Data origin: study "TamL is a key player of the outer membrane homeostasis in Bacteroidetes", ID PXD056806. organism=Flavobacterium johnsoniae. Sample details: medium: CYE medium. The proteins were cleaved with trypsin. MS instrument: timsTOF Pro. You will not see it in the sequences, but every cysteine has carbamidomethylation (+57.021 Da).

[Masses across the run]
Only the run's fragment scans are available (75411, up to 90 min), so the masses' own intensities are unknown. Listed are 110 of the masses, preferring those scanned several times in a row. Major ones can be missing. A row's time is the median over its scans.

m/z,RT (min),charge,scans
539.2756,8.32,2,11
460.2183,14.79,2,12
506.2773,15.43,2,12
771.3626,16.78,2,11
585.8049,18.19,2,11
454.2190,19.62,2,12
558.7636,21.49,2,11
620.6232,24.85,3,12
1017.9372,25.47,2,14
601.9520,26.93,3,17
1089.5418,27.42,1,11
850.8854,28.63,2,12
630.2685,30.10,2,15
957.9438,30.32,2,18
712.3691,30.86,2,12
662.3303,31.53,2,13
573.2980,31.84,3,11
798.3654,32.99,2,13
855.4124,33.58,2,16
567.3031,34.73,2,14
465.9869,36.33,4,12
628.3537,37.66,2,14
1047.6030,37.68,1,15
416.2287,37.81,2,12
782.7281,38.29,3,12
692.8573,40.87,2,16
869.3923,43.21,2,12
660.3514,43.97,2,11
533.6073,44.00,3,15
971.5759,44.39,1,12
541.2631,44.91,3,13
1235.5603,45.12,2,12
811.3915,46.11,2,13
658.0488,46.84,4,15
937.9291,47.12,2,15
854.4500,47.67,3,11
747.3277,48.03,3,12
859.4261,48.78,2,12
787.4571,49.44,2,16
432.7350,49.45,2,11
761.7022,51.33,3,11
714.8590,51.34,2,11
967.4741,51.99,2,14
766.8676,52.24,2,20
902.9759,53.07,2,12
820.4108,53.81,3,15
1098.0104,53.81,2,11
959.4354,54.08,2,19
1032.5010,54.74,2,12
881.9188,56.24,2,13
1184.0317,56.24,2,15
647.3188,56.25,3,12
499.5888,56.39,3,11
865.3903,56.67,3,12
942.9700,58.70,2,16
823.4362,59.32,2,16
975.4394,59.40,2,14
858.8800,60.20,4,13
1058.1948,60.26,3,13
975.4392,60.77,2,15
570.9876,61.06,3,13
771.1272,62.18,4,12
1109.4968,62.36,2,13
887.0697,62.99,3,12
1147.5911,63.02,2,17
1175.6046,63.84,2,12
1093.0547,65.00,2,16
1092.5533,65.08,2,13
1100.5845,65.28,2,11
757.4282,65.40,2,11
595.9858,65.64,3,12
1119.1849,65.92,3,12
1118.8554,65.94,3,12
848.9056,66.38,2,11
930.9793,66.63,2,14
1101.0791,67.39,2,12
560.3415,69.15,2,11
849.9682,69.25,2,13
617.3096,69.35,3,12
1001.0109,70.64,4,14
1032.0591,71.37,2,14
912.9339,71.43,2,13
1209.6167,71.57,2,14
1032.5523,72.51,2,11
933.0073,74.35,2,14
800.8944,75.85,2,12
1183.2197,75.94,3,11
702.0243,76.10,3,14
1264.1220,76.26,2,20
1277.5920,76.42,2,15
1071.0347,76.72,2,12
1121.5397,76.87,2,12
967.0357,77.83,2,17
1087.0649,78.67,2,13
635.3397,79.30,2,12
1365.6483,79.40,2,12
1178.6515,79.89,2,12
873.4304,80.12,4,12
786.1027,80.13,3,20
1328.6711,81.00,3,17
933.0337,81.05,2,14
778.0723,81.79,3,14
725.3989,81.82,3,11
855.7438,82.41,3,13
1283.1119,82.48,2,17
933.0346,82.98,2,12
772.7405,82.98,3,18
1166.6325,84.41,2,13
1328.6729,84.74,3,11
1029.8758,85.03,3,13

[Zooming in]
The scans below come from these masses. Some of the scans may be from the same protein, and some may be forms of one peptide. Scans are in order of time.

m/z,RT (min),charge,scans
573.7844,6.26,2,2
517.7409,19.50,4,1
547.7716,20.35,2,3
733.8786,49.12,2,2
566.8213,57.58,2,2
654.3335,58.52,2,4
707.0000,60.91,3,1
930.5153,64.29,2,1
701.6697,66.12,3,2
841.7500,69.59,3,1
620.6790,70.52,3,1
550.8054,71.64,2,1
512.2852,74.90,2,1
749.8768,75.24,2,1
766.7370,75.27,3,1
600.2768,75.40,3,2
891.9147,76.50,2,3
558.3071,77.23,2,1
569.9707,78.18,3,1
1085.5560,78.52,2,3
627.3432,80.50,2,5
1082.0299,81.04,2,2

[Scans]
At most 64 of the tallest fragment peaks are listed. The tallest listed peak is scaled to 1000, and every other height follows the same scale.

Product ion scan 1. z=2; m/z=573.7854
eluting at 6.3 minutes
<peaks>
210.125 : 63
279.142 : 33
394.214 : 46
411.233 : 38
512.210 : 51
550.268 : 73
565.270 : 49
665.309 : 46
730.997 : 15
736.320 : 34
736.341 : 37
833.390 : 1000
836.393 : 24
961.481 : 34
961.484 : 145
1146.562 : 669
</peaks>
Top hit: NAKPADNNFR (near certain, 99%)
Peaks accounted for:
<peaks>
210.125 : 63 ?
279.142 : 33 ?
394.214 : 46 b(4)-NH3
411.233 : 38 b(4)
512.210 : 51 int. PADNN
550.268 : 73 y(4)
565.270 : 49 p-NH3^2
665.309 : 46 y(5)
730.997 : 15 ?
736.320 : 34 ?
736.341 : 37 y(6)
833.390 : 1000 y(7)
836.393 : 24 ?
961.481 : 34 ?
961.484 : 145 y(8)
1146.562 : 669 p
</peaks>

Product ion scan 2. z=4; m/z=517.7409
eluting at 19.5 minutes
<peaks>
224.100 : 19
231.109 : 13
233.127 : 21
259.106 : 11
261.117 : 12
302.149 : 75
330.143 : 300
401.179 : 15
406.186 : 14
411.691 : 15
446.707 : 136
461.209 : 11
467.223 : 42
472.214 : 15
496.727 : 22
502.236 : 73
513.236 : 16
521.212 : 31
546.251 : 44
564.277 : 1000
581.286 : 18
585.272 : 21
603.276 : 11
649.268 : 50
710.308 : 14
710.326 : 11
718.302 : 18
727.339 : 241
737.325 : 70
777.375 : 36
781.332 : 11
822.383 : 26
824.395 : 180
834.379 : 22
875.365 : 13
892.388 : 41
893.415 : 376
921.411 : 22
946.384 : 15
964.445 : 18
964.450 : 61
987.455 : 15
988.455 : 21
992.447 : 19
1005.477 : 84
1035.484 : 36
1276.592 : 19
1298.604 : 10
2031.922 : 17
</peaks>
Top hit: QFKDTDGDGVIDKQDACR (very likely, 90%)
Peaks accounted for:
<peaks>
224.100 : 19 ?
231.109 : 13 ?
233.127 : 21 ?
259.106 : 11 b(2)-NH3
261.117 : 12 ?
302.149 : 75 ?
330.143 : 300 ?
401.179 : 15 ?
406.186 : 14 y(3)
411.691 : 15 ?
446.707 : 136 ?
461.209 : 11 ?
467.223 : 42 ?
472.214 : 15 ?
496.727 : 22 ?
502.236 : 73 ?
513.236 : 16 p-H2O^4
521.212 : 31 y(4)
546.251 : 44 ?
564.277 : 1000 ?
581.286 : 18 y(10)^2
585.272 : 21 ?
603.276 : 11 b(5)-NH3
649.268 : 50 y(5)
710.308 : 14 ?
710.326 : 11 ?
718.302 : 18 b(6)-NH3
727.339 : 241 ?
737.325 : 70 ?
777.375 : 36 ?
781.332 : 11 ?
822.383 : 26 ?
824.395 : 180 ?
834.379 : 22 ?
875.365 : 13 y(7)-NH3
892.388 : 41 y(7)
893.415 : 376 ?
921.411 : 22 ?
946.384 : 15 b(9)-H2O
964.445 : 18 ?
964.450 : 61 ?
987.455 : 15 ?
988.455 : 21 y(8)-NH3
992.447 : 19 ?
1005.477 : 84 y(8)
1035.484 : 36 ?
1276.592 : 19 y(11)
1298.604 : 10 ?
2031.922 : 17 ?
</peaks>

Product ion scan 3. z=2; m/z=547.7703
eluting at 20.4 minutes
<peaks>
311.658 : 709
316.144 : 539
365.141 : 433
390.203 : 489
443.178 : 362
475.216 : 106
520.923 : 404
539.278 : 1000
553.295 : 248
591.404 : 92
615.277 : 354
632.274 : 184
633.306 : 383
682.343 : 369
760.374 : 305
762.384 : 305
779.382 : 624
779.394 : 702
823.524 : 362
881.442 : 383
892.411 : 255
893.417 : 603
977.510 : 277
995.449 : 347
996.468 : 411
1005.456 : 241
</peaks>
Top hit: none found

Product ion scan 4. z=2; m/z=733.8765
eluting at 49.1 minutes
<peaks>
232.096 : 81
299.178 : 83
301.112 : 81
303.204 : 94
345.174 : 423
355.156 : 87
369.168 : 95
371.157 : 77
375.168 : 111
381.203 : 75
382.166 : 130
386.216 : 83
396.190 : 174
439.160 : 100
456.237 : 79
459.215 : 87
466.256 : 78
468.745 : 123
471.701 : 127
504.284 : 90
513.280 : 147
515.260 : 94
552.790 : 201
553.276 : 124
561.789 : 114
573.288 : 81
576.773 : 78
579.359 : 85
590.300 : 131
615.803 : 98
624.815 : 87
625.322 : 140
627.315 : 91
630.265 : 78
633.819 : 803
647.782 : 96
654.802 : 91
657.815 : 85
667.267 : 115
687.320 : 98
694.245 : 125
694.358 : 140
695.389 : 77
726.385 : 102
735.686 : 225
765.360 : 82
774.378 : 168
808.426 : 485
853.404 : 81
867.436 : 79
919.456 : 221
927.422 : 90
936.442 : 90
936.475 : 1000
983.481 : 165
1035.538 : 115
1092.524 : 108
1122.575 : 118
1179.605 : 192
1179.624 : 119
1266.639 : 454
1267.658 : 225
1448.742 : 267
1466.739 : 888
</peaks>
Top hit: SISGSVQNDLYGVK (near certain, 99%)
Peaks accounted for:
<peaks>
232.096 : 81 ?
299.178 : 83 ?
301.112 : 81 ?
303.204 : 94 y(3)
345.174 : 423 b(4)
355.156 : 87 ?
369.168 : 95 ?
371.157 : 77 ?
375.168 : 111 ?
381.203 : 75 ?
382.166 : 130 ?
386.216 : 83 ?
396.190 : 174 ?
439.160 : 100 ?
456.237 : 79 ?
459.215 : 87 ?
466.256 : 78 ?
468.745 : 123 y(8)^2
471.701 : 127 ?
504.284 : 90 ?
513.280 : 147 ?
515.260 : 94 ?
552.790 : 201 y(10)-H2O^2
553.276 : 124 y(10)-NH3^2
561.789 : 114 y(10)^2
573.288 : 81 ?
576.773 : 78 ?
579.359 : 85 y(5)
590.300 : 131 y(11)^2
615.803 : 98 ?
624.815 : 87 y(12)-H2O^2
625.322 : 140 ?
627.315 : 91 ?
630.265 : 78 ?
633.819 : 803 y(12)^2
647.782 : 96 ?
654.802 : 91 ?
657.815 : 85 ?
667.267 : 115 ?
687.320 : 98 ?
694.245 : 125 ?
694.358 : 140 ?
695.389 : 77 ?
726.385 : 102 ?
735.686 : 225 ?
765.360 : 82 ?
774.378 : 168 ?
808.426 : 485 y(7)
853.404 : 81 ?
867.436 : 79 ?
919.456 : 221 y(8)-NH3
927.422 : 90 ?
936.442 : 90 ?
936.475 : 1000 y(8)
983.481 : 165 b(10)-H2O
1035.538 : 115 y(9)
1092.524 : 108 ?
1122.575 : 118 y(10)
1179.605 : 192 y(11)
1179.624 : 119 ?
1266.639 : 454 y(12)
1267.658 : 225 ?
1448.742 : 267 ?
1466.739 : 888 p
</peaks>

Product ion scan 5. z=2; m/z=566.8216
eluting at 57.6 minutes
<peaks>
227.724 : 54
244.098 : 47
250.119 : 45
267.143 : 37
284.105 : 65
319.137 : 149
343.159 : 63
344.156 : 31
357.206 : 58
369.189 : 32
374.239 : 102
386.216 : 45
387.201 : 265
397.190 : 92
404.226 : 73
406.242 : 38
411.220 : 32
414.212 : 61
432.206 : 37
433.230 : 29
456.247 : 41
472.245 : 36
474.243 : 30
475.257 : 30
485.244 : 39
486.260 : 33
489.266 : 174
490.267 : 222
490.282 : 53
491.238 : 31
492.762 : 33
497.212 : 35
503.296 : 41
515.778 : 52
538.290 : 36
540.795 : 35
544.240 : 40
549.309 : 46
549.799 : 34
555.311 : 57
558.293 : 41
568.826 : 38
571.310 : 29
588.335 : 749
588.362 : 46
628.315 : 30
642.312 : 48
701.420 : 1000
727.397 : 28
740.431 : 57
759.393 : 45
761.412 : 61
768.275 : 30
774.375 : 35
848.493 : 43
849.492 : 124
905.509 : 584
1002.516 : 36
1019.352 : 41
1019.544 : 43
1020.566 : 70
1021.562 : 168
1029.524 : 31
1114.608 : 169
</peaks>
Top hit: LNGFLVDQVK (toss-up, 50%); else INGFLVDQVK (toss-up, 50%)
These differ only by I and L, which have the same mass.
Peaks accounted for, taking the likeliest candidate:
<peaks>
227.724 : 54 ?
244.098 : 47 ?
250.119 : 45 ?
267.143 : 37 b(3)-H2O
284.105 : 65 ?
319.137 : 149 int. NGF
343.159 : 63 int. VDQ
344.156 : 31 ?
357.206 : 58 ?
369.189 : 32 ?
374.239 : 102 y(3)
386.216 : 45 ?
387.201 : 265 ?
397.190 : 92 ?
404.226 : 73 ?
406.242 : 38 ?
411.220 : 32 ?
414.212 : 61 b(4)-H2O
432.206 : 37 ?
433.230 : 29 ?
456.247 : 41 int. LVDQ
472.245 : 36 y(4)-NH3
474.243 : 30 ?
475.257 : 30 int. FLVD
485.244 : 39 ?
486.260 : 33 ?
489.266 : 174 y(4)
490.267 : 222 ?
490.282 : 53 ?
491.238 : 31 ?
492.762 : 33 ?
497.212 : 35 ?
503.296 : 41 ?
515.778 : 52 ?
538.290 : 36 ?
540.795 : 35 ?
544.240 : 40 ?
549.309 : 46 ?
549.799 : 34 ?
555.311 : 57 ?
558.293 : 41 ?
568.826 : 38 ?
571.310 : 29 y(5)-NH3
588.335 : 749 y(5)
588.362 : 46 ?
628.315 : 30 ?
642.312 : 48 ?
701.420 : 1000 y(6)
727.397 : 28 ?
740.431 : 57 ?
759.393 : 45 b(7)
761.412 : 61 ?
768.275 : 30 ?
774.375 : 35 ?
848.493 : 43 y(7)
849.492 : 124 ?
905.509 : 584 y(8)
1002.516 : 36 y(9)-NH3
1019.352 : 41 ?
1019.544 : 43 y(9)
1020.566 : 70 ?
1021.562 : 168 ?
1029.524 : 31 ?
1114.608 : 169 ?
</peaks>

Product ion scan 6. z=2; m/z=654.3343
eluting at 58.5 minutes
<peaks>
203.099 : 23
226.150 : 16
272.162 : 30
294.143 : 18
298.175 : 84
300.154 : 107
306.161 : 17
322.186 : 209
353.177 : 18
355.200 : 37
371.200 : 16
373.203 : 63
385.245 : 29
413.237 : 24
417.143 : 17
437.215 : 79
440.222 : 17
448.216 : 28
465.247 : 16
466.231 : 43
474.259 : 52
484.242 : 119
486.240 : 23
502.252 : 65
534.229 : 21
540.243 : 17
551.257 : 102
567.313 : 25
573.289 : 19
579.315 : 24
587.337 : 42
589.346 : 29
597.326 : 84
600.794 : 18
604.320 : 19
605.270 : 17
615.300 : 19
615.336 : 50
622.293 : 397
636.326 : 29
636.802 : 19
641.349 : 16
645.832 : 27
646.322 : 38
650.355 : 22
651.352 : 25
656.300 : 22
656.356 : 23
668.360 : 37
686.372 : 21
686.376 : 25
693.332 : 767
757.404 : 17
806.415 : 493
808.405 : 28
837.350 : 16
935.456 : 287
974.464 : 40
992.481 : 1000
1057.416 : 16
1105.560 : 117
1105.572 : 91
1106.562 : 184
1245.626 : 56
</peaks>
Top hit: TTIGEIAANDFR (near certain, 99%)
Peaks accounted for:
<peaks>
203.099 : 23 b(2)
226.150 : 16 ?
272.162 : 30 int. TIG
294.143 : 18 ?
298.175 : 84 b(3)-H2O
300.154 : 107 int. IGE
306.161 : 17 ?
322.186 : 209 y(2)
353.177 : 18 ?
355.200 : 37 b(4)-H2O
371.200 : 16 ?
373.203 : 63 b(4)
385.245 : 29 ?
413.237 : 24 int. IGEI
417.143 : 17 ?
437.215 : 79 y(3)
440.222 : 17 ?
448.216 : 28 ?
465.247 : 16 ?
466.231 : 43 ?
474.259 : 52 ?
484.242 : 119 b(5)-H2O
486.240 : 23 ?
502.252 : 65 b(5)
534.229 : 21 y(4)-NH3
540.243 : 17 ?
551.257 : 102 y(4)
567.313 : 25 ?
573.289 : 19 ?
579.315 : 24 ?
587.337 : 42 a(6)
589.346 : 29 ?
597.326 : 84 b(6)-H2O
600.794 : 18 ?
604.320 : 19 ?
605.270 : 17 y(5)-NH3
615.300 : 19 ?
615.336 : 50 b(6)
622.293 : 397 y(5)
636.326 : 29 ?
636.802 : 19 ?
641.349 : 16 ?
645.832 : 27 ?
646.322 : 38 ?
650.355 : 22 ?
651.352 : 25 ?
656.300 : 22 ?
656.356 : 23 ?
668.360 : 37 b(7)-H2O
686.372 : 21 b(7)
686.376 : 25 ?
693.332 : 767 y(6)
757.404 : 17 b(8)
806.415 : 493 y(7)
808.405 : 28 ?
837.350 : 16 ?
935.456 : 287 y(8)
974.464 : 40 y(9)-H2O
992.481 : 1000 y(9)
1057.416 : 16 ?
1105.560 : 117 y(10)
1105.572 : 91 ?
1106.562 : 184 ?
1245.626 : 56 ?
</peaks>

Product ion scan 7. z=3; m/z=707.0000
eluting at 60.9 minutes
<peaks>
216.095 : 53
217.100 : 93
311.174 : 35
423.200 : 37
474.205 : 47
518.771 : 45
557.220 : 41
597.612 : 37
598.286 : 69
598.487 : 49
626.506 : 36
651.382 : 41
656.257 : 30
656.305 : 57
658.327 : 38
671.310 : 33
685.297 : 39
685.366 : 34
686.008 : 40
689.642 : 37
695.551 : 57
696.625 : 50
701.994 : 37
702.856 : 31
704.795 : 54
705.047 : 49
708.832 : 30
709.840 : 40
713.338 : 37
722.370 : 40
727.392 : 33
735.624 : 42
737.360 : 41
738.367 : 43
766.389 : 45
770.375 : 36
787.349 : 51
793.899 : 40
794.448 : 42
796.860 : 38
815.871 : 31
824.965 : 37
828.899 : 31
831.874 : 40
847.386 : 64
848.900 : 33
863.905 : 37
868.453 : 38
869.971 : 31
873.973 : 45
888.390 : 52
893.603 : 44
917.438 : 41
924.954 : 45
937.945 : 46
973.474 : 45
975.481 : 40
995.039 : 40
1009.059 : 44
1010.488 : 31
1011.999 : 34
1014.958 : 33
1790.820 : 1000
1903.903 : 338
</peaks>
Top hit: TNLPTAIHADVDWNM(+15.99)YNK (very likely, 90%)
Peaks accounted for:
<peaks>
216.095 : 53 b(2)
217.100 : 93 ?
311.174 : 35 b(3)-H2O
423.200 : 37 int. HADV
474.205 : 47 ?
518.771 : 45 ?
557.220 : 41 ?
597.612 : 37 y(15)^3
598.286 : 69 ?
598.487 : 49 ?
626.506 : 36 ?
651.382 : 41 ?
656.257 : 30 ?
656.305 : 57 ?
658.327 : 38 ?
671.310 : 33 ?
685.297 : 39 y(5)
685.366 : 34 ?
686.008 : 40 ?
689.642 : 37 ?
695.551 : 57 ?
696.625 : 50 ?
701.994 : 37 ?
702.856 : 31 ?
704.795 : 54 y(11)^2
705.047 : 49 ?
708.832 : 30 ?
709.840 : 40 ?
713.338 : 37 ?
722.370 : 40 ?
727.392 : 33 ?
735.624 : 42 ?
737.360 : 41 ?
738.367 : 43 ?
766.389 : 45 ?
770.375 : 36 ?
787.349 : 51 ?
793.899 : 40 ?
794.448 : 42 ?
796.860 : 38 y(13)^2
815.871 : 31 ?
824.965 : 37 ?
828.899 : 31 ?
831.874 : 40 ?
847.386 : 64 y(14)^2
848.900 : 33 ?
863.905 : 37 ?
868.453 : 38 ?
869.971 : 31 ?
873.973 : 45 ?
888.390 : 52 ?
893.603 : 44 ?
917.438 : 41 ?
924.954 : 45 ?
937.945 : 46 ?
973.474 : 45 ?
975.481 : 40 ?
995.039 : 40 ?
1009.059 : 44 ?
1010.488 : 31 ?
1011.999 : 34 ?
1014.958 : 33 ?
1790.820 : 1000 y(15)
1903.903 : 338 y(16)
</peaks>

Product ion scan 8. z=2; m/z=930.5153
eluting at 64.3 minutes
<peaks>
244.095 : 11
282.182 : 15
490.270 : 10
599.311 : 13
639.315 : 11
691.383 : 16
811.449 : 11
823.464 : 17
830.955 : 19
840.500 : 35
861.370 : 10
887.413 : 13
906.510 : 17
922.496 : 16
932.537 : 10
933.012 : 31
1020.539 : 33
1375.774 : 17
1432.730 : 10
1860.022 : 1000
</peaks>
Top hit: SIANVNKLN(+0.98)GFLVDQVK (long shot, 35%); else SIANVNKLNGFLVDQ(+0.98)VK (long shot, 5%)
These differ only in where the modification sits.
Peaks accounted for, taking the likeliest candidate:
<peaks>
244.095 : 11 ?
282.182 : 15 ?
490.270 : 10 ?
599.311 : 13 b(6)
639.315 : 11 ?
691.383 : 16 ?
811.449 : 11 ?
823.464 : 17 b(8)-NH3
830.955 : 19 ?
840.500 : 35 b(8)
861.370 : 10 ?
887.413 : 13 ?
906.510 : 17 ?
922.496 : 16 ?
932.537 : 10 ?
933.012 : 31 ?
1020.539 : 33 y(9)
1375.774 : 17 y(12)
1432.730 : 10 ?
1860.022 : 1000 p
</peaks>

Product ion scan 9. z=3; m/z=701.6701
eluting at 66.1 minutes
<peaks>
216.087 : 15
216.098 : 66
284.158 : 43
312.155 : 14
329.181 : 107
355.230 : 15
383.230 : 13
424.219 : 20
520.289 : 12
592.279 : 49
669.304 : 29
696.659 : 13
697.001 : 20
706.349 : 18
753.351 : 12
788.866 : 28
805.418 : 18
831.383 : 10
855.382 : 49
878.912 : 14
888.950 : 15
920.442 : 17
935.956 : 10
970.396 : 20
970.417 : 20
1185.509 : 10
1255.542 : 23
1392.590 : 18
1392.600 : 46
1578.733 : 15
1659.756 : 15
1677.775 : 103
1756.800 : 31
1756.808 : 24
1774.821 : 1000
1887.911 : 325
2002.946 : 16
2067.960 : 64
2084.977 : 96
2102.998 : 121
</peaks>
Against scan 7, the neutral mass is about 15.99 Da lighter. Shared peaks include that scan's b(2). Moved by the same mass, divided by the ion's charge: scan 7's y(5) to 669.304, y(13)^2 to 788.866, y(15) to 1774.821, y(15)^3 to 592.279, y(16) to 1887.911.
Top hit: TNLPTAIHADVDWNMYNK (near certain, 99%)
Peaks accounted for:
<peaks>
216.087 : 15 ?
216.098 : 66 b(2)
284.158 : 43 ?
312.155 : 14 b(3)-NH3
329.181 : 107 b(3)
355.230 : 15 ?
383.230 : 13 int. LPTA
424.219 : 20 y(3)
520.289 : 12 int. PTAIH
592.279 : 49 y(15)^3
669.304 : 29 y(5)
696.659 : 13 ?
697.001 : 20 ?
706.349 : 18 ?
753.351 : 12 y(12)^2
788.866 : 28 y(13)^2
805.418 : 18 ?
831.383 : 10 b(15)-H2O^2
855.382 : 49 y(6)
878.912 : 14 y(15)-H2O^2
888.950 : 15 ?
920.442 : 17 ?
935.956 : 10 ?
970.396 : 20 ?
970.417 : 20 y(7)
1185.509 : 10 ?
1255.542 : 23 y(10)
1392.590 : 18 ?
1392.600 : 46 y(11)
1578.733 : 15 ?
1659.756 : 15 y(14)-H2O
1677.775 : 103 y(14)
1756.800 : 31 ?
1756.808 : 24 y(15)-H2O
1774.821 : 1000 y(15)
1887.911 : 325 y(16)
2002.946 : 16 ?
2067.960 : 64 ?
2084.977 : 96 ?
2102.998 : 121 p
</peaks>

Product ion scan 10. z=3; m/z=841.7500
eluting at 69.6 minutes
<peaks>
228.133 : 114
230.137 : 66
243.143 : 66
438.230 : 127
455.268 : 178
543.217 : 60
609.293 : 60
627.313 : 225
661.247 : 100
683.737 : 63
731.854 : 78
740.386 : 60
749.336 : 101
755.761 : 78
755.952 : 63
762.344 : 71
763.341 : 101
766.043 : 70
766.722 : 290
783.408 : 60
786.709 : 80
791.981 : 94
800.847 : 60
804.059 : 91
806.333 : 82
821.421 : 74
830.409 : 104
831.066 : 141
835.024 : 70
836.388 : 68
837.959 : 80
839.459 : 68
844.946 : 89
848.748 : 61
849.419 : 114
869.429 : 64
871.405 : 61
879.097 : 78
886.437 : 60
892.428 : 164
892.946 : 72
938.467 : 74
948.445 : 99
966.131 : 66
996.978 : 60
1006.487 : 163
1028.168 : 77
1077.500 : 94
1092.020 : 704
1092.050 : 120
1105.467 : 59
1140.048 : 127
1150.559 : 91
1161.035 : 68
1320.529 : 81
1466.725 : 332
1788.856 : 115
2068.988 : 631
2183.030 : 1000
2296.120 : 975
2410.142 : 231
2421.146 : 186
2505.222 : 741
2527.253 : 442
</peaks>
Top hit: LNLNGDISMVSENKLNSYGIADR (very likely, 90%)
Peaks accounted for:
<peaks>
228.133 : 114 b(2)
230.137 : 66 ?
243.143 : 66 int. NK
438.230 : 127 b(4)-NH3
455.268 : 178 b(4)
543.217 : 60 ?
609.293 : 60 b(6)-H2O
627.313 : 225 b(6)
661.247 : 100 ?
683.737 : 63 ?
731.854 : 78 ?
740.386 : 60 b(7)
749.336 : 101 ?
755.761 : 78 ?
755.952 : 63 ?
762.344 : 71 ?
763.341 : 101 ?
766.043 : 70 y(21)^3
766.722 : 290 ?
783.408 : 60 y(14)^2
786.709 : 80 ?
791.981 : 94 ?
800.847 : 60 ?
804.059 : 91 y(22)^3
806.333 : 82 ?
821.421 : 74 ?
830.409 : 104 ?
831.066 : 141 ?
835.024 : 70 ?
836.388 : 68 ?
837.959 : 80 ?
839.459 : 68 ?
844.946 : 89 ?
848.748 : 61 ?
849.419 : 114 ?
869.429 : 64 ?
871.405 : 61 ?
879.097 : 78 ?
886.437 : 60 ?
892.428 : 164 y(16)^2
892.946 : 72 ?
938.467 : 74 ?
948.445 : 99 ?
966.131 : 66 ?
996.978 : 60 b(18)^2
1006.487 : 163 y(18)^2
1028.168 : 77 ?
1077.500 : 94 ?
1092.020 : 704 y(20)^2
1092.050 : 120 ?
1105.467 : 59 ?
1140.048 : 127 y(21)-NH3^2
1150.559 : 91 ?
1161.035 : 68 ?
1320.529 : 81 ?
1466.725 : 332 y(13)
1788.856 : 115 ?
2068.988 : 631 y(19)
2183.030 : 1000 y(20)
2296.120 : 975 y(21)
2410.142 : 231 y(22)
2421.146 : 186 ?
2505.222 : 741 ?
2527.253 : 442 ?
</peaks>

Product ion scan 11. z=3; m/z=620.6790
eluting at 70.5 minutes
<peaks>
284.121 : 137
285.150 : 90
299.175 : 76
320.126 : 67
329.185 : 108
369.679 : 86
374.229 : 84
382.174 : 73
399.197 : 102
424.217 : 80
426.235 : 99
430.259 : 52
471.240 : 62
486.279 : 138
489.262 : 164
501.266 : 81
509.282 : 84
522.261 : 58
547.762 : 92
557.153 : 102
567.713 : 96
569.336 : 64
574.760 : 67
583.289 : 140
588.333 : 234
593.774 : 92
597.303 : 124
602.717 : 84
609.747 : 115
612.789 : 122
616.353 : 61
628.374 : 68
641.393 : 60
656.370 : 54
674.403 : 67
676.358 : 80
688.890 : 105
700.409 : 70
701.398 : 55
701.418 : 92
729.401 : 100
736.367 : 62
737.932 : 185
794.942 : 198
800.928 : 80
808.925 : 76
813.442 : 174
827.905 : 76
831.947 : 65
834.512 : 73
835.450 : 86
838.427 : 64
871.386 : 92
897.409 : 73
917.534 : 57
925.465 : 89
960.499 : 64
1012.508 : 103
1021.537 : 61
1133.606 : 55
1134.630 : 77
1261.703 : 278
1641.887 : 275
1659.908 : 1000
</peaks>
Top hit: SIANVNKLN(+0.98)GFLVDQVK (likely, 80%)
Peaks accounted for:
<peaks>
284.121 : 137 ?
285.150 : 90 ?
299.175 : 76 ?
320.126 : 67 ?
329.185 : 108 ?
369.679 : 86 ?
374.229 : 84 ?
382.174 : 73 ?
399.197 : 102 int. ANVN
424.217 : 80 ?
426.235 : 99 ?
430.259 : 52 ?
471.240 : 62 ?
486.279 : 138 ?
489.262 : 164 y(4)
501.266 : 81 ?
509.282 : 84 ?
522.261 : 58 ?
547.762 : 92 ?
557.153 : 102 ?
567.713 : 96 ?
569.336 : 64 ?
574.760 : 67 ?
583.289 : 140 ?
588.333 : 234 y(5)
593.774 : 92 ?
597.303 : 124 ?
602.717 : 84 ?
609.747 : 115 ?
612.789 : 122 ?
616.353 : 61 ?
628.374 : 68 ?
641.393 : 60 ?
656.370 : 54 ?
674.403 : 67 ?
676.358 : 80 ?
688.890 : 105 ?
700.409 : 70 ?
701.398 : 55 ?
701.418 : 92 y(6)
729.401 : 100 y(13)-NH3^2
736.367 : 62 ?
737.932 : 185 ?
794.942 : 198 y(14)^2
800.928 : 80 ?
808.925 : 76 ?
813.442 : 174 ?
827.905 : 76 ?
831.947 : 65 ?
834.512 : 73 ?
835.450 : 86 ?
838.427 : 64 ?
871.386 : 92 ?
897.409 : 73 ?
917.534 : 57 ?
925.465 : 89 ?
960.499 : 64 ?
1012.508 : 103 ?
1021.537 : 61 ?
1133.606 : 55 y(10)
1134.630 : 77 ?
1261.703 : 278 y(11)
1641.887 : 275 y(15)-H2O
1659.908 : 1000 y(15)
</peaks>

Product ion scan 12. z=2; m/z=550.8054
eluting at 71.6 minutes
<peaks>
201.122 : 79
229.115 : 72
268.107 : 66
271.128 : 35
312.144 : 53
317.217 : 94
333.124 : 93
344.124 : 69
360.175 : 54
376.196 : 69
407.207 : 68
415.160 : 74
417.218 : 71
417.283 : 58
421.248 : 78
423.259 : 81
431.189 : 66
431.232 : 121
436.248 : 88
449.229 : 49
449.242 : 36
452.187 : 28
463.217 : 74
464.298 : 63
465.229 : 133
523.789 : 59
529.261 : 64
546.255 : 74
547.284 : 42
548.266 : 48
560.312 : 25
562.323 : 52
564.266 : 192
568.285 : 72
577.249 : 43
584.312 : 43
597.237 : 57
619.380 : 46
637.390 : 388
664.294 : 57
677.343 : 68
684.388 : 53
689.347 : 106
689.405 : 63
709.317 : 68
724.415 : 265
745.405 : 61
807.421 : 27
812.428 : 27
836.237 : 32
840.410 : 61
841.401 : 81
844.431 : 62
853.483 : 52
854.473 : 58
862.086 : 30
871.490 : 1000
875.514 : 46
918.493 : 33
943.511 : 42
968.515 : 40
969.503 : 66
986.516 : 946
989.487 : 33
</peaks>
Top hit: unknown
Several fragments fit a peptide of similar m/z: LDFSTLYIK, charge 2, m/z 550.30; its peaks: y(3) 423.259, b(4) 463.217, b(5) 564.266, y(5) 637.390, b(7) 840.410, y(7) 871.490, y(8) 986.516

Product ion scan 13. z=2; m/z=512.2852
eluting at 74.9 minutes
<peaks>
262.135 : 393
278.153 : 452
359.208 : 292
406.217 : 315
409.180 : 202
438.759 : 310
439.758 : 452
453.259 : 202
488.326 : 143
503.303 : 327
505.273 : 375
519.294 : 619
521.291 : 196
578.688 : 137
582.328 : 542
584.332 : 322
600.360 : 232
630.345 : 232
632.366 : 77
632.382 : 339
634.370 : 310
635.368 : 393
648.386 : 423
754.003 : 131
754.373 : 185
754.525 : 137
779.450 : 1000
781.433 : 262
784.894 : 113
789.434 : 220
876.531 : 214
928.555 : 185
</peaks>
Top hit: FPFIIQMK (near certain, 99%)
Peaks accounted for:
<peaks>
262.135 : 393 ?
278.153 : 452 y(2)
359.208 : 292 ?
406.217 : 315 y(3)
409.180 : 202 ?
438.759 : 310 y(7)^2
439.758 : 452 ?
453.259 : 202 ?
488.326 : 143 ?
503.303 : 327 ?
505.273 : 375 b(4)
519.294 : 619 y(4)
521.291 : 196 ?
578.688 : 137 ?
582.328 : 542 ?
584.332 : 322 ?
600.360 : 232 b(5)-H2O
630.345 : 232 ?
632.366 : 77 ?
632.382 : 339 y(5)
634.370 : 310 ?
635.368 : 393 ?
648.386 : 423 ?
754.003 : 131 ?
754.373 : 185 ?
754.525 : 137 ?
779.450 : 1000 y(6)
781.433 : 262 ?
784.894 : 113 ?
789.434 : 220 ?
876.531 : 214 ?
928.555 : 185 ?
</peaks>

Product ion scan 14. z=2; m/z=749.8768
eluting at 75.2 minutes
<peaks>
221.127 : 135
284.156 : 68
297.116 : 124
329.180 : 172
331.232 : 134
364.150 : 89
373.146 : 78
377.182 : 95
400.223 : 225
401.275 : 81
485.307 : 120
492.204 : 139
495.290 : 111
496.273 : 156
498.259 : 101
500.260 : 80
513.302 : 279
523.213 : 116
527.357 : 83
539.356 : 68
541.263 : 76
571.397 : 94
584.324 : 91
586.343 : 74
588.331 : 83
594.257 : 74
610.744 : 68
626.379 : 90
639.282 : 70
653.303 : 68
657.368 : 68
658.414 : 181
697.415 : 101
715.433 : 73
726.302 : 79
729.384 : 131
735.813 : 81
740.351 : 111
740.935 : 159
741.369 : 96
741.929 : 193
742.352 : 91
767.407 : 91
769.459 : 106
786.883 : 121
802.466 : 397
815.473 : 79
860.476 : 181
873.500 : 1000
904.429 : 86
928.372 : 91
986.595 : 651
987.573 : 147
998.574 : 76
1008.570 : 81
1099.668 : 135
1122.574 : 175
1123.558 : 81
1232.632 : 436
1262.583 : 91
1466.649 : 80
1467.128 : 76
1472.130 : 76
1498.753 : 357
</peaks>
Top hit: TFQDFSDSLGILR (near certain, 99%)
Peaks accounted for:
<peaks>
221.127 : 135 a(2)
284.156 : 68 ?
297.116 : 124 ?
329.180 : 172 ?
331.232 : 134 ?
364.150 : 89 ?
373.146 : 78 ?
377.182 : 95 b(3)
400.223 : 225 ?
401.275 : 81 ?
485.307 : 120 ?
492.204 : 139 b(4)
495.290 : 111 ?
496.273 : 156 ?
498.259 : 101 ?
500.260 : 80 ?
513.302 : 279 ?
523.213 : 116 ?
527.357 : 83 ?
539.356 : 68 ?
541.263 : 76 ?
571.397 : 94 y(5)
584.324 : 91 ?
586.343 : 74 ?
588.331 : 83 ?
594.257 : 74 ?
610.744 : 68 ?
626.379 : 90 ?
639.282 : 70 b(5)
653.303 : 68 ?
657.368 : 68 ?
658.414 : 181 y(6)
697.415 : 101 ?
715.433 : 73 ?
726.302 : 79 b(6)
729.384 : 131 ?
735.813 : 81 ?
740.351 : 111 ?
740.935 : 159 ?
741.369 : 96 p-NH3^2
741.929 : 193 ?
742.352 : 91 ?
767.407 : 91 ?
769.459 : 106 ?
786.883 : 121 ?
802.466 : 397 ?
815.473 : 79 ?
860.476 : 181 y(8)
873.500 : 1000 ?
904.429 : 86 ?
928.372 : 91 b(8)
986.595 : 651 ?
987.573 : 147 ?
998.574 : 76 ?
1008.570 : 81 ?
1099.668 : 135 ?
1122.574 : 175 y(10)
1123.558 : 81 ?
1232.632 : 436 y(11)-H2O
1262.583 : 91 ?
1466.649 : 80 ?
1467.128 : 76 ?
1472.130 : 76 ?
1498.753 : 357 p
</peaks>
Probable second peptide in the scan: IATNILASDLGVIAK, charge 2, m/z 749.95; its peaks: y(3) 331.232, b(5) 513.302, y(7) 715.433, y(8) 802.466, y(9) 873.500, y(11) 1099.668

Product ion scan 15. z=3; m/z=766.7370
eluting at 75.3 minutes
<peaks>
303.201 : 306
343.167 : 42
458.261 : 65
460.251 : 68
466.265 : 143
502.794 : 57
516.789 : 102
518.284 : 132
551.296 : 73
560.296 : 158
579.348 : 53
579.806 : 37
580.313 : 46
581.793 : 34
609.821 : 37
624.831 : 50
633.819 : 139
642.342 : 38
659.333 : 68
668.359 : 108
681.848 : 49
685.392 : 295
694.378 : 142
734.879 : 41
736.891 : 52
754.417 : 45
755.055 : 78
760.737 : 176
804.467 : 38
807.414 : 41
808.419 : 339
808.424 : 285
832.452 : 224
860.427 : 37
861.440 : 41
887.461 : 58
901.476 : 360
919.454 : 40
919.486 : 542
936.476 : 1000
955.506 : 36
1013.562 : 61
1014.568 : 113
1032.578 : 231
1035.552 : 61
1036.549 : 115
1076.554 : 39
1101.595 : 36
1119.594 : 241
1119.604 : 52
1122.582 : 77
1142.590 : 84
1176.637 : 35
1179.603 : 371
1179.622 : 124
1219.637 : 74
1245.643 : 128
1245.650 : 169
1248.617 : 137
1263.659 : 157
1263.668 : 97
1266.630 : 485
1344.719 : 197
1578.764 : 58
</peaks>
Relative to scan 4, the neutral mass is about 831.45 Da heavier. Shared peaks include scan 4's y(5), y(7), y(8), y(9), y(10), y(11), y(12) and y(12)^2. Moved by the same mass: that scan's b(4) to 1176.637 (b(11) here).
Top hit: KTDINLFSISGSVQNDLYGVK (near certain, 99%)
Peaks accounted for:
<peaks>
303.201 : 306 y(3)
343.167 : 42 ?
458.261 : 65 b(4)
460.251 : 68 b(8)^2
466.265 : 143 y(4)
502.794 : 57 ?
516.789 : 102 b(9)^2
518.284 : 132 y(9)^2
551.296 : 73 b(10)-H2O^2
560.296 : 158 b(10)^2
579.348 : 53 y(5)
579.806 : 37 b(11)-H2O^2
580.313 : 46 b(11)-NH3^2
581.793 : 34 y(11)-NH3^2
609.821 : 37 ?
624.831 : 50 ?
633.819 : 139 y(12)^2
642.342 : 38 ?
659.333 : 68 ?
668.359 : 108 b(6)-NH3
681.848 : 49 y(13)-NH3^2
685.392 : 295 b(6)
694.378 : 142 y(6)
734.879 : 41 ?
736.891 : 52 b(14)-H2O^2
754.417 : 45 ?
755.055 : 78 ?
760.737 : 176 p-H2O^3
804.467 : 38 a(7)
807.414 : 41 y(15)^2
808.419 : 339 y(7)
808.424 : 285 ?
832.452 : 224 b(7)
860.427 : 37 b(16)^2
861.440 : 41 ?
887.461 : 58 ?
901.476 : 360 b(8)-H2O
919.454 : 40 y(8)-NH3
919.486 : 542 b(8)
936.476 : 1000 y(8)
955.506 : 36 ?
1013.562 : 61 ?
1014.568 : 113 b(9)-H2O
1032.578 : 231 b(9)
1035.552 : 61 y(9)
1036.549 : 115 ?
1076.554 : 39 b(20)^2
1101.595 : 36 b(10)-H2O
1119.594 : 241 ?
1119.604 : 52 b(10)
1122.582 : 77 y(10)
1142.590 : 84 ?
1176.637 : 35 b(11)
1179.603 : 371 y(11)
1179.622 : 124 ?
1219.637 : 74 ?
1245.643 : 128 ?
1245.650 : 169 b(12)-H2O
1248.617 : 137 y(12)-H2O
1263.659 : 157 b(12)
1263.668 : 97 ?
1266.630 : 485 y(12)
1344.719 : 197 b(13)-H2O
1578.764 : 58 ?
</peaks>

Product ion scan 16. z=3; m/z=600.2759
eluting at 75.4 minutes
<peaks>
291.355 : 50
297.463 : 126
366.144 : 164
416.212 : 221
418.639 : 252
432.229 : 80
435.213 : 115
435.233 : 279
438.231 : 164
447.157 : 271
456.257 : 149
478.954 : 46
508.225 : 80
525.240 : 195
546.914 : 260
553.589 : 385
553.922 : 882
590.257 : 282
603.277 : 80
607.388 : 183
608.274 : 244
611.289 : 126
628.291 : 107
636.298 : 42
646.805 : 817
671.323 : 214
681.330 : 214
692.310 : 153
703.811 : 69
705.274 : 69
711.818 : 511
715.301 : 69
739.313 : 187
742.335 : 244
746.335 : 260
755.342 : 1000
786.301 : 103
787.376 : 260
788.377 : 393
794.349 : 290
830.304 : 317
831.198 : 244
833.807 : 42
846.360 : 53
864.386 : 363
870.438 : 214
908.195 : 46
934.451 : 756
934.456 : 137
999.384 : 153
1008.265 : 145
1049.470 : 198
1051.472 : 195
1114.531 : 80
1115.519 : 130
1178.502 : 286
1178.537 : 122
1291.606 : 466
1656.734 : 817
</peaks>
Top hit: AAFSMLEDFEM(+15.99)NLHK (near certain, 99%)
Peaks accounted for:
<peaks>
291.355 : 50 ?
297.463 : 126 ?
366.144 : 164 ?
416.212 : 221 ?
418.639 : 252 ?
432.229 : 80 ?
435.213 : 115 ?
435.233 : 279 ?
438.231 : 164 ?
447.157 : 271 ?
456.257 : 149 ?
478.954 : 46 ?
508.225 : 80 b(5)
525.240 : 195 y(8)^2
546.914 : 260 ?
553.589 : 385 ?
553.922 : 882 ?
590.257 : 282 ?
603.277 : 80 ?
607.388 : 183 ?
608.274 : 244 ?
611.289 : 126 ?
628.291 : 107 ?
636.298 : 42 ?
646.805 : 817 ?
671.323 : 214 ?
681.330 : 214 ?
692.310 : 153 ?
703.811 : 69 ?
705.274 : 69 ?
711.818 : 511 y(11)^2
715.301 : 69 ?
739.313 : 187 ?
742.335 : 244 ?
746.335 : 260 y(12)-H2O^2
755.342 : 1000 y(12)^2
786.301 : 103 ?
787.376 : 260 y(6)
788.377 : 393 ?
794.349 : 290 ?
830.304 : 317 ?
831.198 : 244 ?
833.807 : 42 ?
846.360 : 53 ?
864.386 : 363 y(14)^2
870.438 : 214 ?
908.195 : 46 ?
934.451 : 756 y(7)
934.456 : 137 ?
999.384 : 153 ?
1008.265 : 145 ?
1049.470 : 198 y(8)
1051.472 : 195 ?
1114.531 : 80 ?
1115.519 : 130 ?
1178.502 : 286 y(9)
1178.537 : 122 ?
1291.606 : 466 y(10)
1656.734 : 817 y(13)
</peaks>

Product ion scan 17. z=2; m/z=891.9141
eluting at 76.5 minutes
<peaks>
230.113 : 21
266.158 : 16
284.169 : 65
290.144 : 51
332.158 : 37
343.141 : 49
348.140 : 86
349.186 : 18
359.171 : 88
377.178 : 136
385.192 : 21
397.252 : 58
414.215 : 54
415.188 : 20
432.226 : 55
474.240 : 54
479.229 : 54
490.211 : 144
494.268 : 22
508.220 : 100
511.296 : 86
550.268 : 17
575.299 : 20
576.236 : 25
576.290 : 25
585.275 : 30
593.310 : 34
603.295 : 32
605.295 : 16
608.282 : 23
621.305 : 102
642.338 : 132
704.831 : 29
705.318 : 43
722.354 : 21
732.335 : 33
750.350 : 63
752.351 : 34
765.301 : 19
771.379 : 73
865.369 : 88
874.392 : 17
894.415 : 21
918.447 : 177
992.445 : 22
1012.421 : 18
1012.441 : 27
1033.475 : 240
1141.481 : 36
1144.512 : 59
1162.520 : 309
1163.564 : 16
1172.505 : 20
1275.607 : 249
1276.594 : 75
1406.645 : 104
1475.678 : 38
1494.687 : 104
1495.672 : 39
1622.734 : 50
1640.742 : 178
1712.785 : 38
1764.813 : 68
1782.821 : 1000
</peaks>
Compared with scan 16, the neutral mass is about 15.99 Da lighter. Recurring here: scan 16's b(5). Shifted by that mass: that scan's y(6) to 771.379, y(7) to 918.447, y(8) to 1033.475, y(9) to 1162.520, y(10) to 1275.607.
Top hit: AAFSMLEDFEMNLHK (near certain, 99%)
Peaks accounted for:
<peaks>
230.113 : 21 ?
266.158 : 16 y(2)-H2O
284.169 : 65 y(2)
290.144 : 51 ?
332.158 : 37 ?
343.141 : 49 ?
348.140 : 86 ?
349.186 : 18 a(4)
359.171 : 88 b(4)-H2O
377.178 : 136 b(4)
385.192 : 21 ?
397.252 : 58 y(3)
414.215 : 54 ?
415.188 : 20 ?
432.226 : 55 ?
474.240 : 54 ?
479.229 : 54 int. FSML
490.211 : 144 b(5)-H2O
494.268 : 22 y(4)-NH3
508.220 : 100 b(5)
511.296 : 86 y(4)
550.268 : 17 ?
575.299 : 20 ?
576.236 : 25 ?
576.290 : 25 ?
585.275 : 30 ?
593.310 : 34 a(6)
603.295 : 32 b(6)-H2O
605.295 : 16 ?
608.282 : 23 ?
621.305 : 102 b(6)
642.338 : 132 y(5)
704.831 : 29 ?
705.318 : 43 ?
722.354 : 21 a(7)
732.335 : 33 b(7)-H2O
750.350 : 63 b(7)
752.351 : 34 ?
765.301 : 19 ?
771.379 : 73 y(6)
865.369 : 88 b(8)
874.392 : 17 ?
894.415 : 21 ?
918.447 : 177 y(7)
992.445 : 22 ?
1012.421 : 18 ?
1012.441 : 27 b(9)
1033.475 : 240 y(8)
1141.481 : 36 b(10)
1144.512 : 59 y(9)-H2O
1162.520 : 309 y(9)
1163.564 : 16 ?
1172.505 : 20 ?
1275.607 : 249 y(10)
1276.594 : 75 ?
1406.645 : 104 y(11)
1475.678 : 38 y(12)-H2O
1494.687 : 104 ?
1495.672 : 39 ?
1622.734 : 50 y(13)-H2O
1640.742 : 178 y(13)
1712.785 : 38 ?
1764.813 : 68 ?
1782.821 : 1000 p
</peaks>

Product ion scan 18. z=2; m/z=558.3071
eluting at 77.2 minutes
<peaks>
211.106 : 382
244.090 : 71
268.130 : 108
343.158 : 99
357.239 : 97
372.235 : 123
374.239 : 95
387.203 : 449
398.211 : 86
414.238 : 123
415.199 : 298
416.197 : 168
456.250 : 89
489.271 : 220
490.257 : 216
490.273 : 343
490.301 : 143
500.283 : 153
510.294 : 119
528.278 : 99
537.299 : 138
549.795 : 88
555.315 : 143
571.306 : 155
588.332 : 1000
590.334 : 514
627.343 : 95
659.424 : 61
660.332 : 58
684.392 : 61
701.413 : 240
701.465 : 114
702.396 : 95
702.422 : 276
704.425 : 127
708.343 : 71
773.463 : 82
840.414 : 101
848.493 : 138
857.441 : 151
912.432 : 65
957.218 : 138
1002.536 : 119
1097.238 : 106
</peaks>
Top hit: LN(-17.03)GFLVDQVK (toss-up, 60%); else IN(-17.03)GFLVDQVK (long shot, 15%)
These differ only by I and L, which have the same mass.
Peaks accounted for, taking the likeliest candidate:
<peaks>
211.106 : 382 b(2)
244.090 : 71 int. DQ
268.130 : 108 b(3)
343.158 : 99 int. VDQ
357.239 : 97 ?
372.235 : 123 ?
374.239 : 95 y(3)
387.203 : 449 a(4)
398.211 : 86 ?
414.238 : 123 ?
415.199 : 298 b(4)
416.197 : 168 ?
456.250 : 89 ?
489.271 : 220 y(4)
490.257 : 216 ?
490.273 : 343 ?
490.301 : 143 ?
500.283 : 153 a(5)
510.294 : 119 ?
528.278 : 99 b(5)
537.299 : 138 ?
549.795 : 88 p-NH3^2
555.315 : 143 ?
571.306 : 155 y(5)-NH3
588.332 : 1000 y(5)
590.334 : 514 ?
627.343 : 95 b(6)
659.424 : 61 ?
660.332 : 58 ?
684.392 : 61 y(6)-NH3
701.413 : 240 y(6)
701.465 : 114 ?
702.396 : 95 ?
702.422 : 276 ?
704.425 : 127 ?
708.343 : 71 ?
773.463 : 82 ?
840.414 : 101 ?
848.493 : 138 y(7)
857.441 : 151 ?
912.432 : 65 ?
957.218 : 138 ?
1002.536 : 119 y(9)
1097.238 : 106 ?
</peaks>

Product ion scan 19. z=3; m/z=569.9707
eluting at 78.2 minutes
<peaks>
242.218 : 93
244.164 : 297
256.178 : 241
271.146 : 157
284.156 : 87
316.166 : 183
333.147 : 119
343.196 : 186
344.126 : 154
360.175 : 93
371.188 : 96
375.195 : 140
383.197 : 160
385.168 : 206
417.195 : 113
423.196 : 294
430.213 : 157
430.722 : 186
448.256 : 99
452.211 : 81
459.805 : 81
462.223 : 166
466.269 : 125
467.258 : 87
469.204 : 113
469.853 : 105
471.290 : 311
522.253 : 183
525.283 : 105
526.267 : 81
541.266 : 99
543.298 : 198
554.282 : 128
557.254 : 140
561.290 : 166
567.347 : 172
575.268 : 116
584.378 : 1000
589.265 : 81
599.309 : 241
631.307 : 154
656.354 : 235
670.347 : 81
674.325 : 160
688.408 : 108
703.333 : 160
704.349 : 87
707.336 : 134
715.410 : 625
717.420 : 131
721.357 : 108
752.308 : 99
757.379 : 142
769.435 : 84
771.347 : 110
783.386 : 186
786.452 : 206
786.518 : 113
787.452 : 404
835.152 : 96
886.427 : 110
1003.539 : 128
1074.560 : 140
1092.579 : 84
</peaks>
Top hit: SLSTVEASFAMLNLPK (likely, 80%); else SLSSVEATFAMLNLPK (long shot, 10%)
The fragments do not clearly separate these candidates.
Peaks accounted for, taking the likeliest candidate:
<peaks>
242.218 : 93 ?
244.164 : 297 y(2)
256.178 : 241 ?
271.146 : 157 ?
284.156 : 87 ?
316.166 : 183 int. AML
333.147 : 119 ?
343.196 : 186 ?
344.126 : 154 ?
360.175 : 93 ?
371.188 : 96 b(4)-H2O
375.195 : 140 ?
383.197 : 160 ?
385.168 : 206 ?
417.195 : 113 int. STVE
423.196 : 294 ?
430.213 : 157 ?
430.722 : 186 ?
448.256 : 99 ?
452.211 : 81 ?
459.805 : 81 ?
462.223 : 166 ?
466.269 : 125 ?
467.258 : 87 y(8)^2
469.204 : 113 ?
469.853 : 105 ?
471.290 : 311 y(4)
522.253 : 183 ?
525.283 : 105 ?
526.267 : 81 ?
541.266 : 99 ?
543.298 : 198 ?
554.282 : 128 ?
557.254 : 140 ?
561.290 : 166 ?
567.347 : 172 y(5)-NH3
575.268 : 116 ?
584.378 : 1000 y(5)
589.265 : 81 ?
599.309 : 241 b(6)-H2O
631.307 : 154 ?
656.354 : 235 ?
670.347 : 81 b(7)-H2O
674.325 : 160 ?
688.408 : 108 ?
703.333 : 160 ?
704.349 : 87 ?
707.336 : 134 ?
715.410 : 625 y(6)
717.420 : 131 ?
721.357 : 108 ?
752.308 : 99 ?
757.379 : 142 b(8)-H2O
769.435 : 84 y(7)-NH3
771.347 : 110 ?
783.386 : 186 ?
786.452 : 206 y(7)
786.518 : 113 ?
787.452 : 404 ?
835.152 : 96 ?
886.427 : 110 ?
1003.539 : 128 y(9)-NH3
1074.560 : 140 y(10)-NH3
1092.579 : 84 ?
</peaks>

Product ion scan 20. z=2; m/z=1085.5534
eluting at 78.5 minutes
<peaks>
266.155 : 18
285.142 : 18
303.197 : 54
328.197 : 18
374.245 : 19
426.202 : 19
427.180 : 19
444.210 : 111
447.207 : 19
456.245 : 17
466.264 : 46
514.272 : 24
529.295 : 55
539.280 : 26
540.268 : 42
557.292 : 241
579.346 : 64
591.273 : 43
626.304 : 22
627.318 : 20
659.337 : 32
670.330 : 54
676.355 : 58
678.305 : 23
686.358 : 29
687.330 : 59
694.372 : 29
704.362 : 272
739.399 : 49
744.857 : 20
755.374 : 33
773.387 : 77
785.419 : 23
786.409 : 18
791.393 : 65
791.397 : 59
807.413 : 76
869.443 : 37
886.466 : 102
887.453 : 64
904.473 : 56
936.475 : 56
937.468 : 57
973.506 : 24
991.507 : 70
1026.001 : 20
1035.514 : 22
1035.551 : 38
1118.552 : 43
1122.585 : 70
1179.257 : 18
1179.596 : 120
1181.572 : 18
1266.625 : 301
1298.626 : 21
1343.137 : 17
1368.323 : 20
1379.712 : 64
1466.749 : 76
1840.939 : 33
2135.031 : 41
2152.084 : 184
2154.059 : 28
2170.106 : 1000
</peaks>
Against scan 15, the neutral mass is about 128.10 Da lighter. The peaks in common include that scan's y(5), y(6), y(8), y(9), y(10), y(11), y(12) and y(15)^2. Shifted by that mass: that scan's b(6) to 557.292 (b(5) here), b(7) to 704.362 (b(6) here), b(8) to 791.393 (b(7) here), b(9) to 904.473 (b(8) here), b(10) to 991.507 (b(9) here).
Top hit: TDINLFSISGSVQNDLYGVK (near certain, 99%)
Peaks accounted for:
<peaks>
266.155 : 18 ?
285.142 : 18 ?
303.197 : 54 y(3)
328.197 : 18 ?
374.245 : 19 ?
426.202 : 19 b(4)-H2O
427.180 : 19 b(4)-NH3
444.210 : 111 b(4)
447.207 : 19 ?
456.245 : 17 int. DINL
466.264 : 46 y(4)
514.272 : 24 ?
529.295 : 55 a(5)
539.280 : 26 b(5)-H2O
540.268 : 42 b(5)-NH3
557.292 : 241 b(5)
579.346 : 64 y(5)
591.273 : 43 ?
626.304 : 22 ?
627.318 : 20 ?
659.337 : 32 ?
670.330 : 54 ?
676.355 : 58 y(6)-H2O
678.305 : 23 ?
686.358 : 29 b(6)-H2O
687.330 : 59 b(6)-NH3
694.372 : 29 y(6)
704.362 : 272 b(6)
739.399 : 49 ?
744.857 : 20 ?
755.374 : 33 ?
773.387 : 77 b(7)-H2O
785.419 : 23 ?
786.409 : 18 ?
791.393 : 65 b(7)
791.397 : 59 ?
807.413 : 76 y(15)^2
869.443 : 37 ?
886.466 : 102 b(8)-H2O
887.453 : 64 b(8)-NH3
904.473 : 56 b(8)
936.475 : 56 y(8)
937.468 : 57 ?
973.506 : 24 b(9)-H2O
991.507 : 70 b(9)
1026.001 : 20 ?
1035.514 : 22 ?
1035.551 : 38 y(9)
1118.552 : 43 b(11)-NH3
1122.585 : 70 y(10)
1179.257 : 18 ?
1179.596 : 120 y(11)
1181.572 : 18 ?
1266.625 : 301 y(12)
1298.626 : 21 ?
1343.137 : 17 ?
1368.323 : 20 ?
1379.712 : 64 y(13)
1466.749 : 76 y(14)
1840.939 : 33 y(17)
2135.031 : 41 ?
2152.084 : 184 ?
2154.059 : 28 ?
2170.106 : 1000 p
</peaks>

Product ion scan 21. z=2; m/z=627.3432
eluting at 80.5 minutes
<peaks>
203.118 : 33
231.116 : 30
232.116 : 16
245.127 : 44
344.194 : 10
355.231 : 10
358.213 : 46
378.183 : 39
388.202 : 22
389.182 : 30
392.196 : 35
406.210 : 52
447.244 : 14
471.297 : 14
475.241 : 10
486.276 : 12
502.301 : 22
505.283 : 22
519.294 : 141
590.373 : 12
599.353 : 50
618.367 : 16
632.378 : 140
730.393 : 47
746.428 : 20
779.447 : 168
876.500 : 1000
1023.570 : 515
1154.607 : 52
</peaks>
Relative to scan 13, this peptide measures about 230.12 Da heavier. The peaks in common include scan 13's y(3), y(4), y(5) and y(6).
Top hit: VMFPFIIQMK (near certain, 99%)
Peaks accounted for:
<peaks>
203.118 : 33 a(2)
231.116 : 30 b(2)
232.116 : 16 ?
245.127 : 44 int. FP
344.194 : 10 ?
355.231 : 10 int. IIQ
358.213 : 46 int. PFI
378.183 : 39 b(3)
388.202 : 22 y(3)-H2O
389.182 : 30 y(3)-NH3
392.196 : 35 int. FPF
406.210 : 52 y(3)
447.244 : 14 a(4)
471.297 : 14 int. PFII
475.241 : 10 b(4)
486.276 : 12 int. IIQM
502.301 : 22 int. FIIQ
505.283 : 22 int. FPFI
519.294 : 141 y(4)
590.373 : 12 ?
599.353 : 50 int. PFIIQ
618.367 : 16 ?
632.378 : 140 y(5)
730.393 : 47 int. PFIIQM
746.428 : 20 ?
779.447 : 168 y(6)
876.500 : 1000 y(7)
1023.570 : 515 y(8)
1154.607 : 52 y(9)
</peaks>

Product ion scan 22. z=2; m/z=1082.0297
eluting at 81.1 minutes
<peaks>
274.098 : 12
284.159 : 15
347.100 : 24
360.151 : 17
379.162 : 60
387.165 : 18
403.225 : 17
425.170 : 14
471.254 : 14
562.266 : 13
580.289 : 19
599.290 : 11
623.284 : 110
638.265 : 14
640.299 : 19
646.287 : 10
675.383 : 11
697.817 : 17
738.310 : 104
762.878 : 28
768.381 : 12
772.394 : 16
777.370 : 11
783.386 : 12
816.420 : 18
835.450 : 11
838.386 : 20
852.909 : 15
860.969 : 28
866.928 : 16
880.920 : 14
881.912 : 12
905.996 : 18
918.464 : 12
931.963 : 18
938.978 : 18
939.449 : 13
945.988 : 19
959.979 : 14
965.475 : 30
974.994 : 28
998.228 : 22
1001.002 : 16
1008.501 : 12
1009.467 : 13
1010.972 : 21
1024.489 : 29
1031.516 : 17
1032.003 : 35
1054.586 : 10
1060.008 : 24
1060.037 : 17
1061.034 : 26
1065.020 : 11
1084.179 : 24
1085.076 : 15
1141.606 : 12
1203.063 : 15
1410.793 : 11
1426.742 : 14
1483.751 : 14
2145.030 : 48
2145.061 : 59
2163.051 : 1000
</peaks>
Top hit: no peptide assigned

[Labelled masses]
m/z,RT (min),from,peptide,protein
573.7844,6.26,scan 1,NAKPADNNFR,OmpA/MotB domain protein (A5FHI0)
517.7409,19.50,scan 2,QFKDTDGDGVIDKQDACR,OmpA/MotB domain protein (A5FHI0)
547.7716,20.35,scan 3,not assigned,-
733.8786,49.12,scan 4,SISGSVQNDLYGVK,OmpA/MotB domain protein (A5FHI0)
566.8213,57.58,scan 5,LNGFLVDQVK (I or L uncertain),OmpA/MotB domain protein (A5FHI0)
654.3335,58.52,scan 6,TTIGEIAANDFR,Regulator of cell morphogenesis and NO signaling (A0A1M6ZMF3)
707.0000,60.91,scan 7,TNLPTAIHADVDWNM(+15.99)YNK,OmpA/MotB domain protein (A5FHI0)
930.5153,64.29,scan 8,SIANVNKLN(+0.98)GFLVDQVK (only a guess),"OmpA/MotB domain protein (A5FHI0), if the peptide is right"
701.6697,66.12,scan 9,TNLPTAIHADVDWNMYNK,OmpA/MotB domain protein (A5FHI0)
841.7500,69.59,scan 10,LNLNGDISMVSENKLNSYGIADR,OmpA/MotB domain protein (A5FHI0)
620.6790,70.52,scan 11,SIANVNKLN(+0.98)GFLVDQVK (uncertain),"OmpA/MotB domain protein (A5FHI0), if the peptide is right"
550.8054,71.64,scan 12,not assigned,-
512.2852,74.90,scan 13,FPFIIQMK,Regulator of cell morphogenesis and NO signaling (A0A1M6ZMF3)
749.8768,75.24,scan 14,TFQDFSDSLGILR,FAD-binding oxidoreductase (A0A1M5Q1C7)
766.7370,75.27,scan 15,KTDINLFSISGSVQNDLYGVK,OmpA/MotB domain protein (A5FHI0)
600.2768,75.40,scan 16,AAFSMLEDFEM(+15.99)NLHK,Regulator of cell morphogenesis and NO signaling (A0A1M6ZMF3)
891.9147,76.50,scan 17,AAFSMLEDFEMNLHK,Regulator of cell morphogenesis and NO signaling (A0A1M6ZMF3)
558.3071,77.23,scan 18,LN(-17.03)GFLVDQVK (uncertain),"OmpA/MotB domain protein (A5FHI0), if the peptide is right"
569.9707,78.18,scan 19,SLSTVEASFAMLNLPK (uncertain),"D-lactate dehydrogenase (Cytochrome) (A5FAF2), if the peptide is right"
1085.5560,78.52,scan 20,TDINLFSISGSVQNDLYGVK,OmpA/MotB domain protein (A5FHI0)
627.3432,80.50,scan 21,VMFPFIIQMK,Regulator of cell morphogenesis and NO signaling (A0A1M6ZMF3)
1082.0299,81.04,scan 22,not assigned,-

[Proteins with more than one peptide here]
- Scans 1, 2, 4, 5, 7, 9, 10, 15 and 20: 8 peptides of OmpA/MotB domain protein (Fjoh_2321, A5FHI0). These scans cover residues 49-69, 130-139, 269-278, 343-360, 363-385 and 455-472 of its 727 residues. Scans 8, 11 and 18 may belong here too.
- Scans 6, 13, 16, 17 and 21: 4 peptides of Regulator of cell morphogenesis and NO signaling (SAMN05444388_11232, A0A1M6ZMF3). These scans cover residues 7-18, 139-148 and 205-219 of its 243 residues.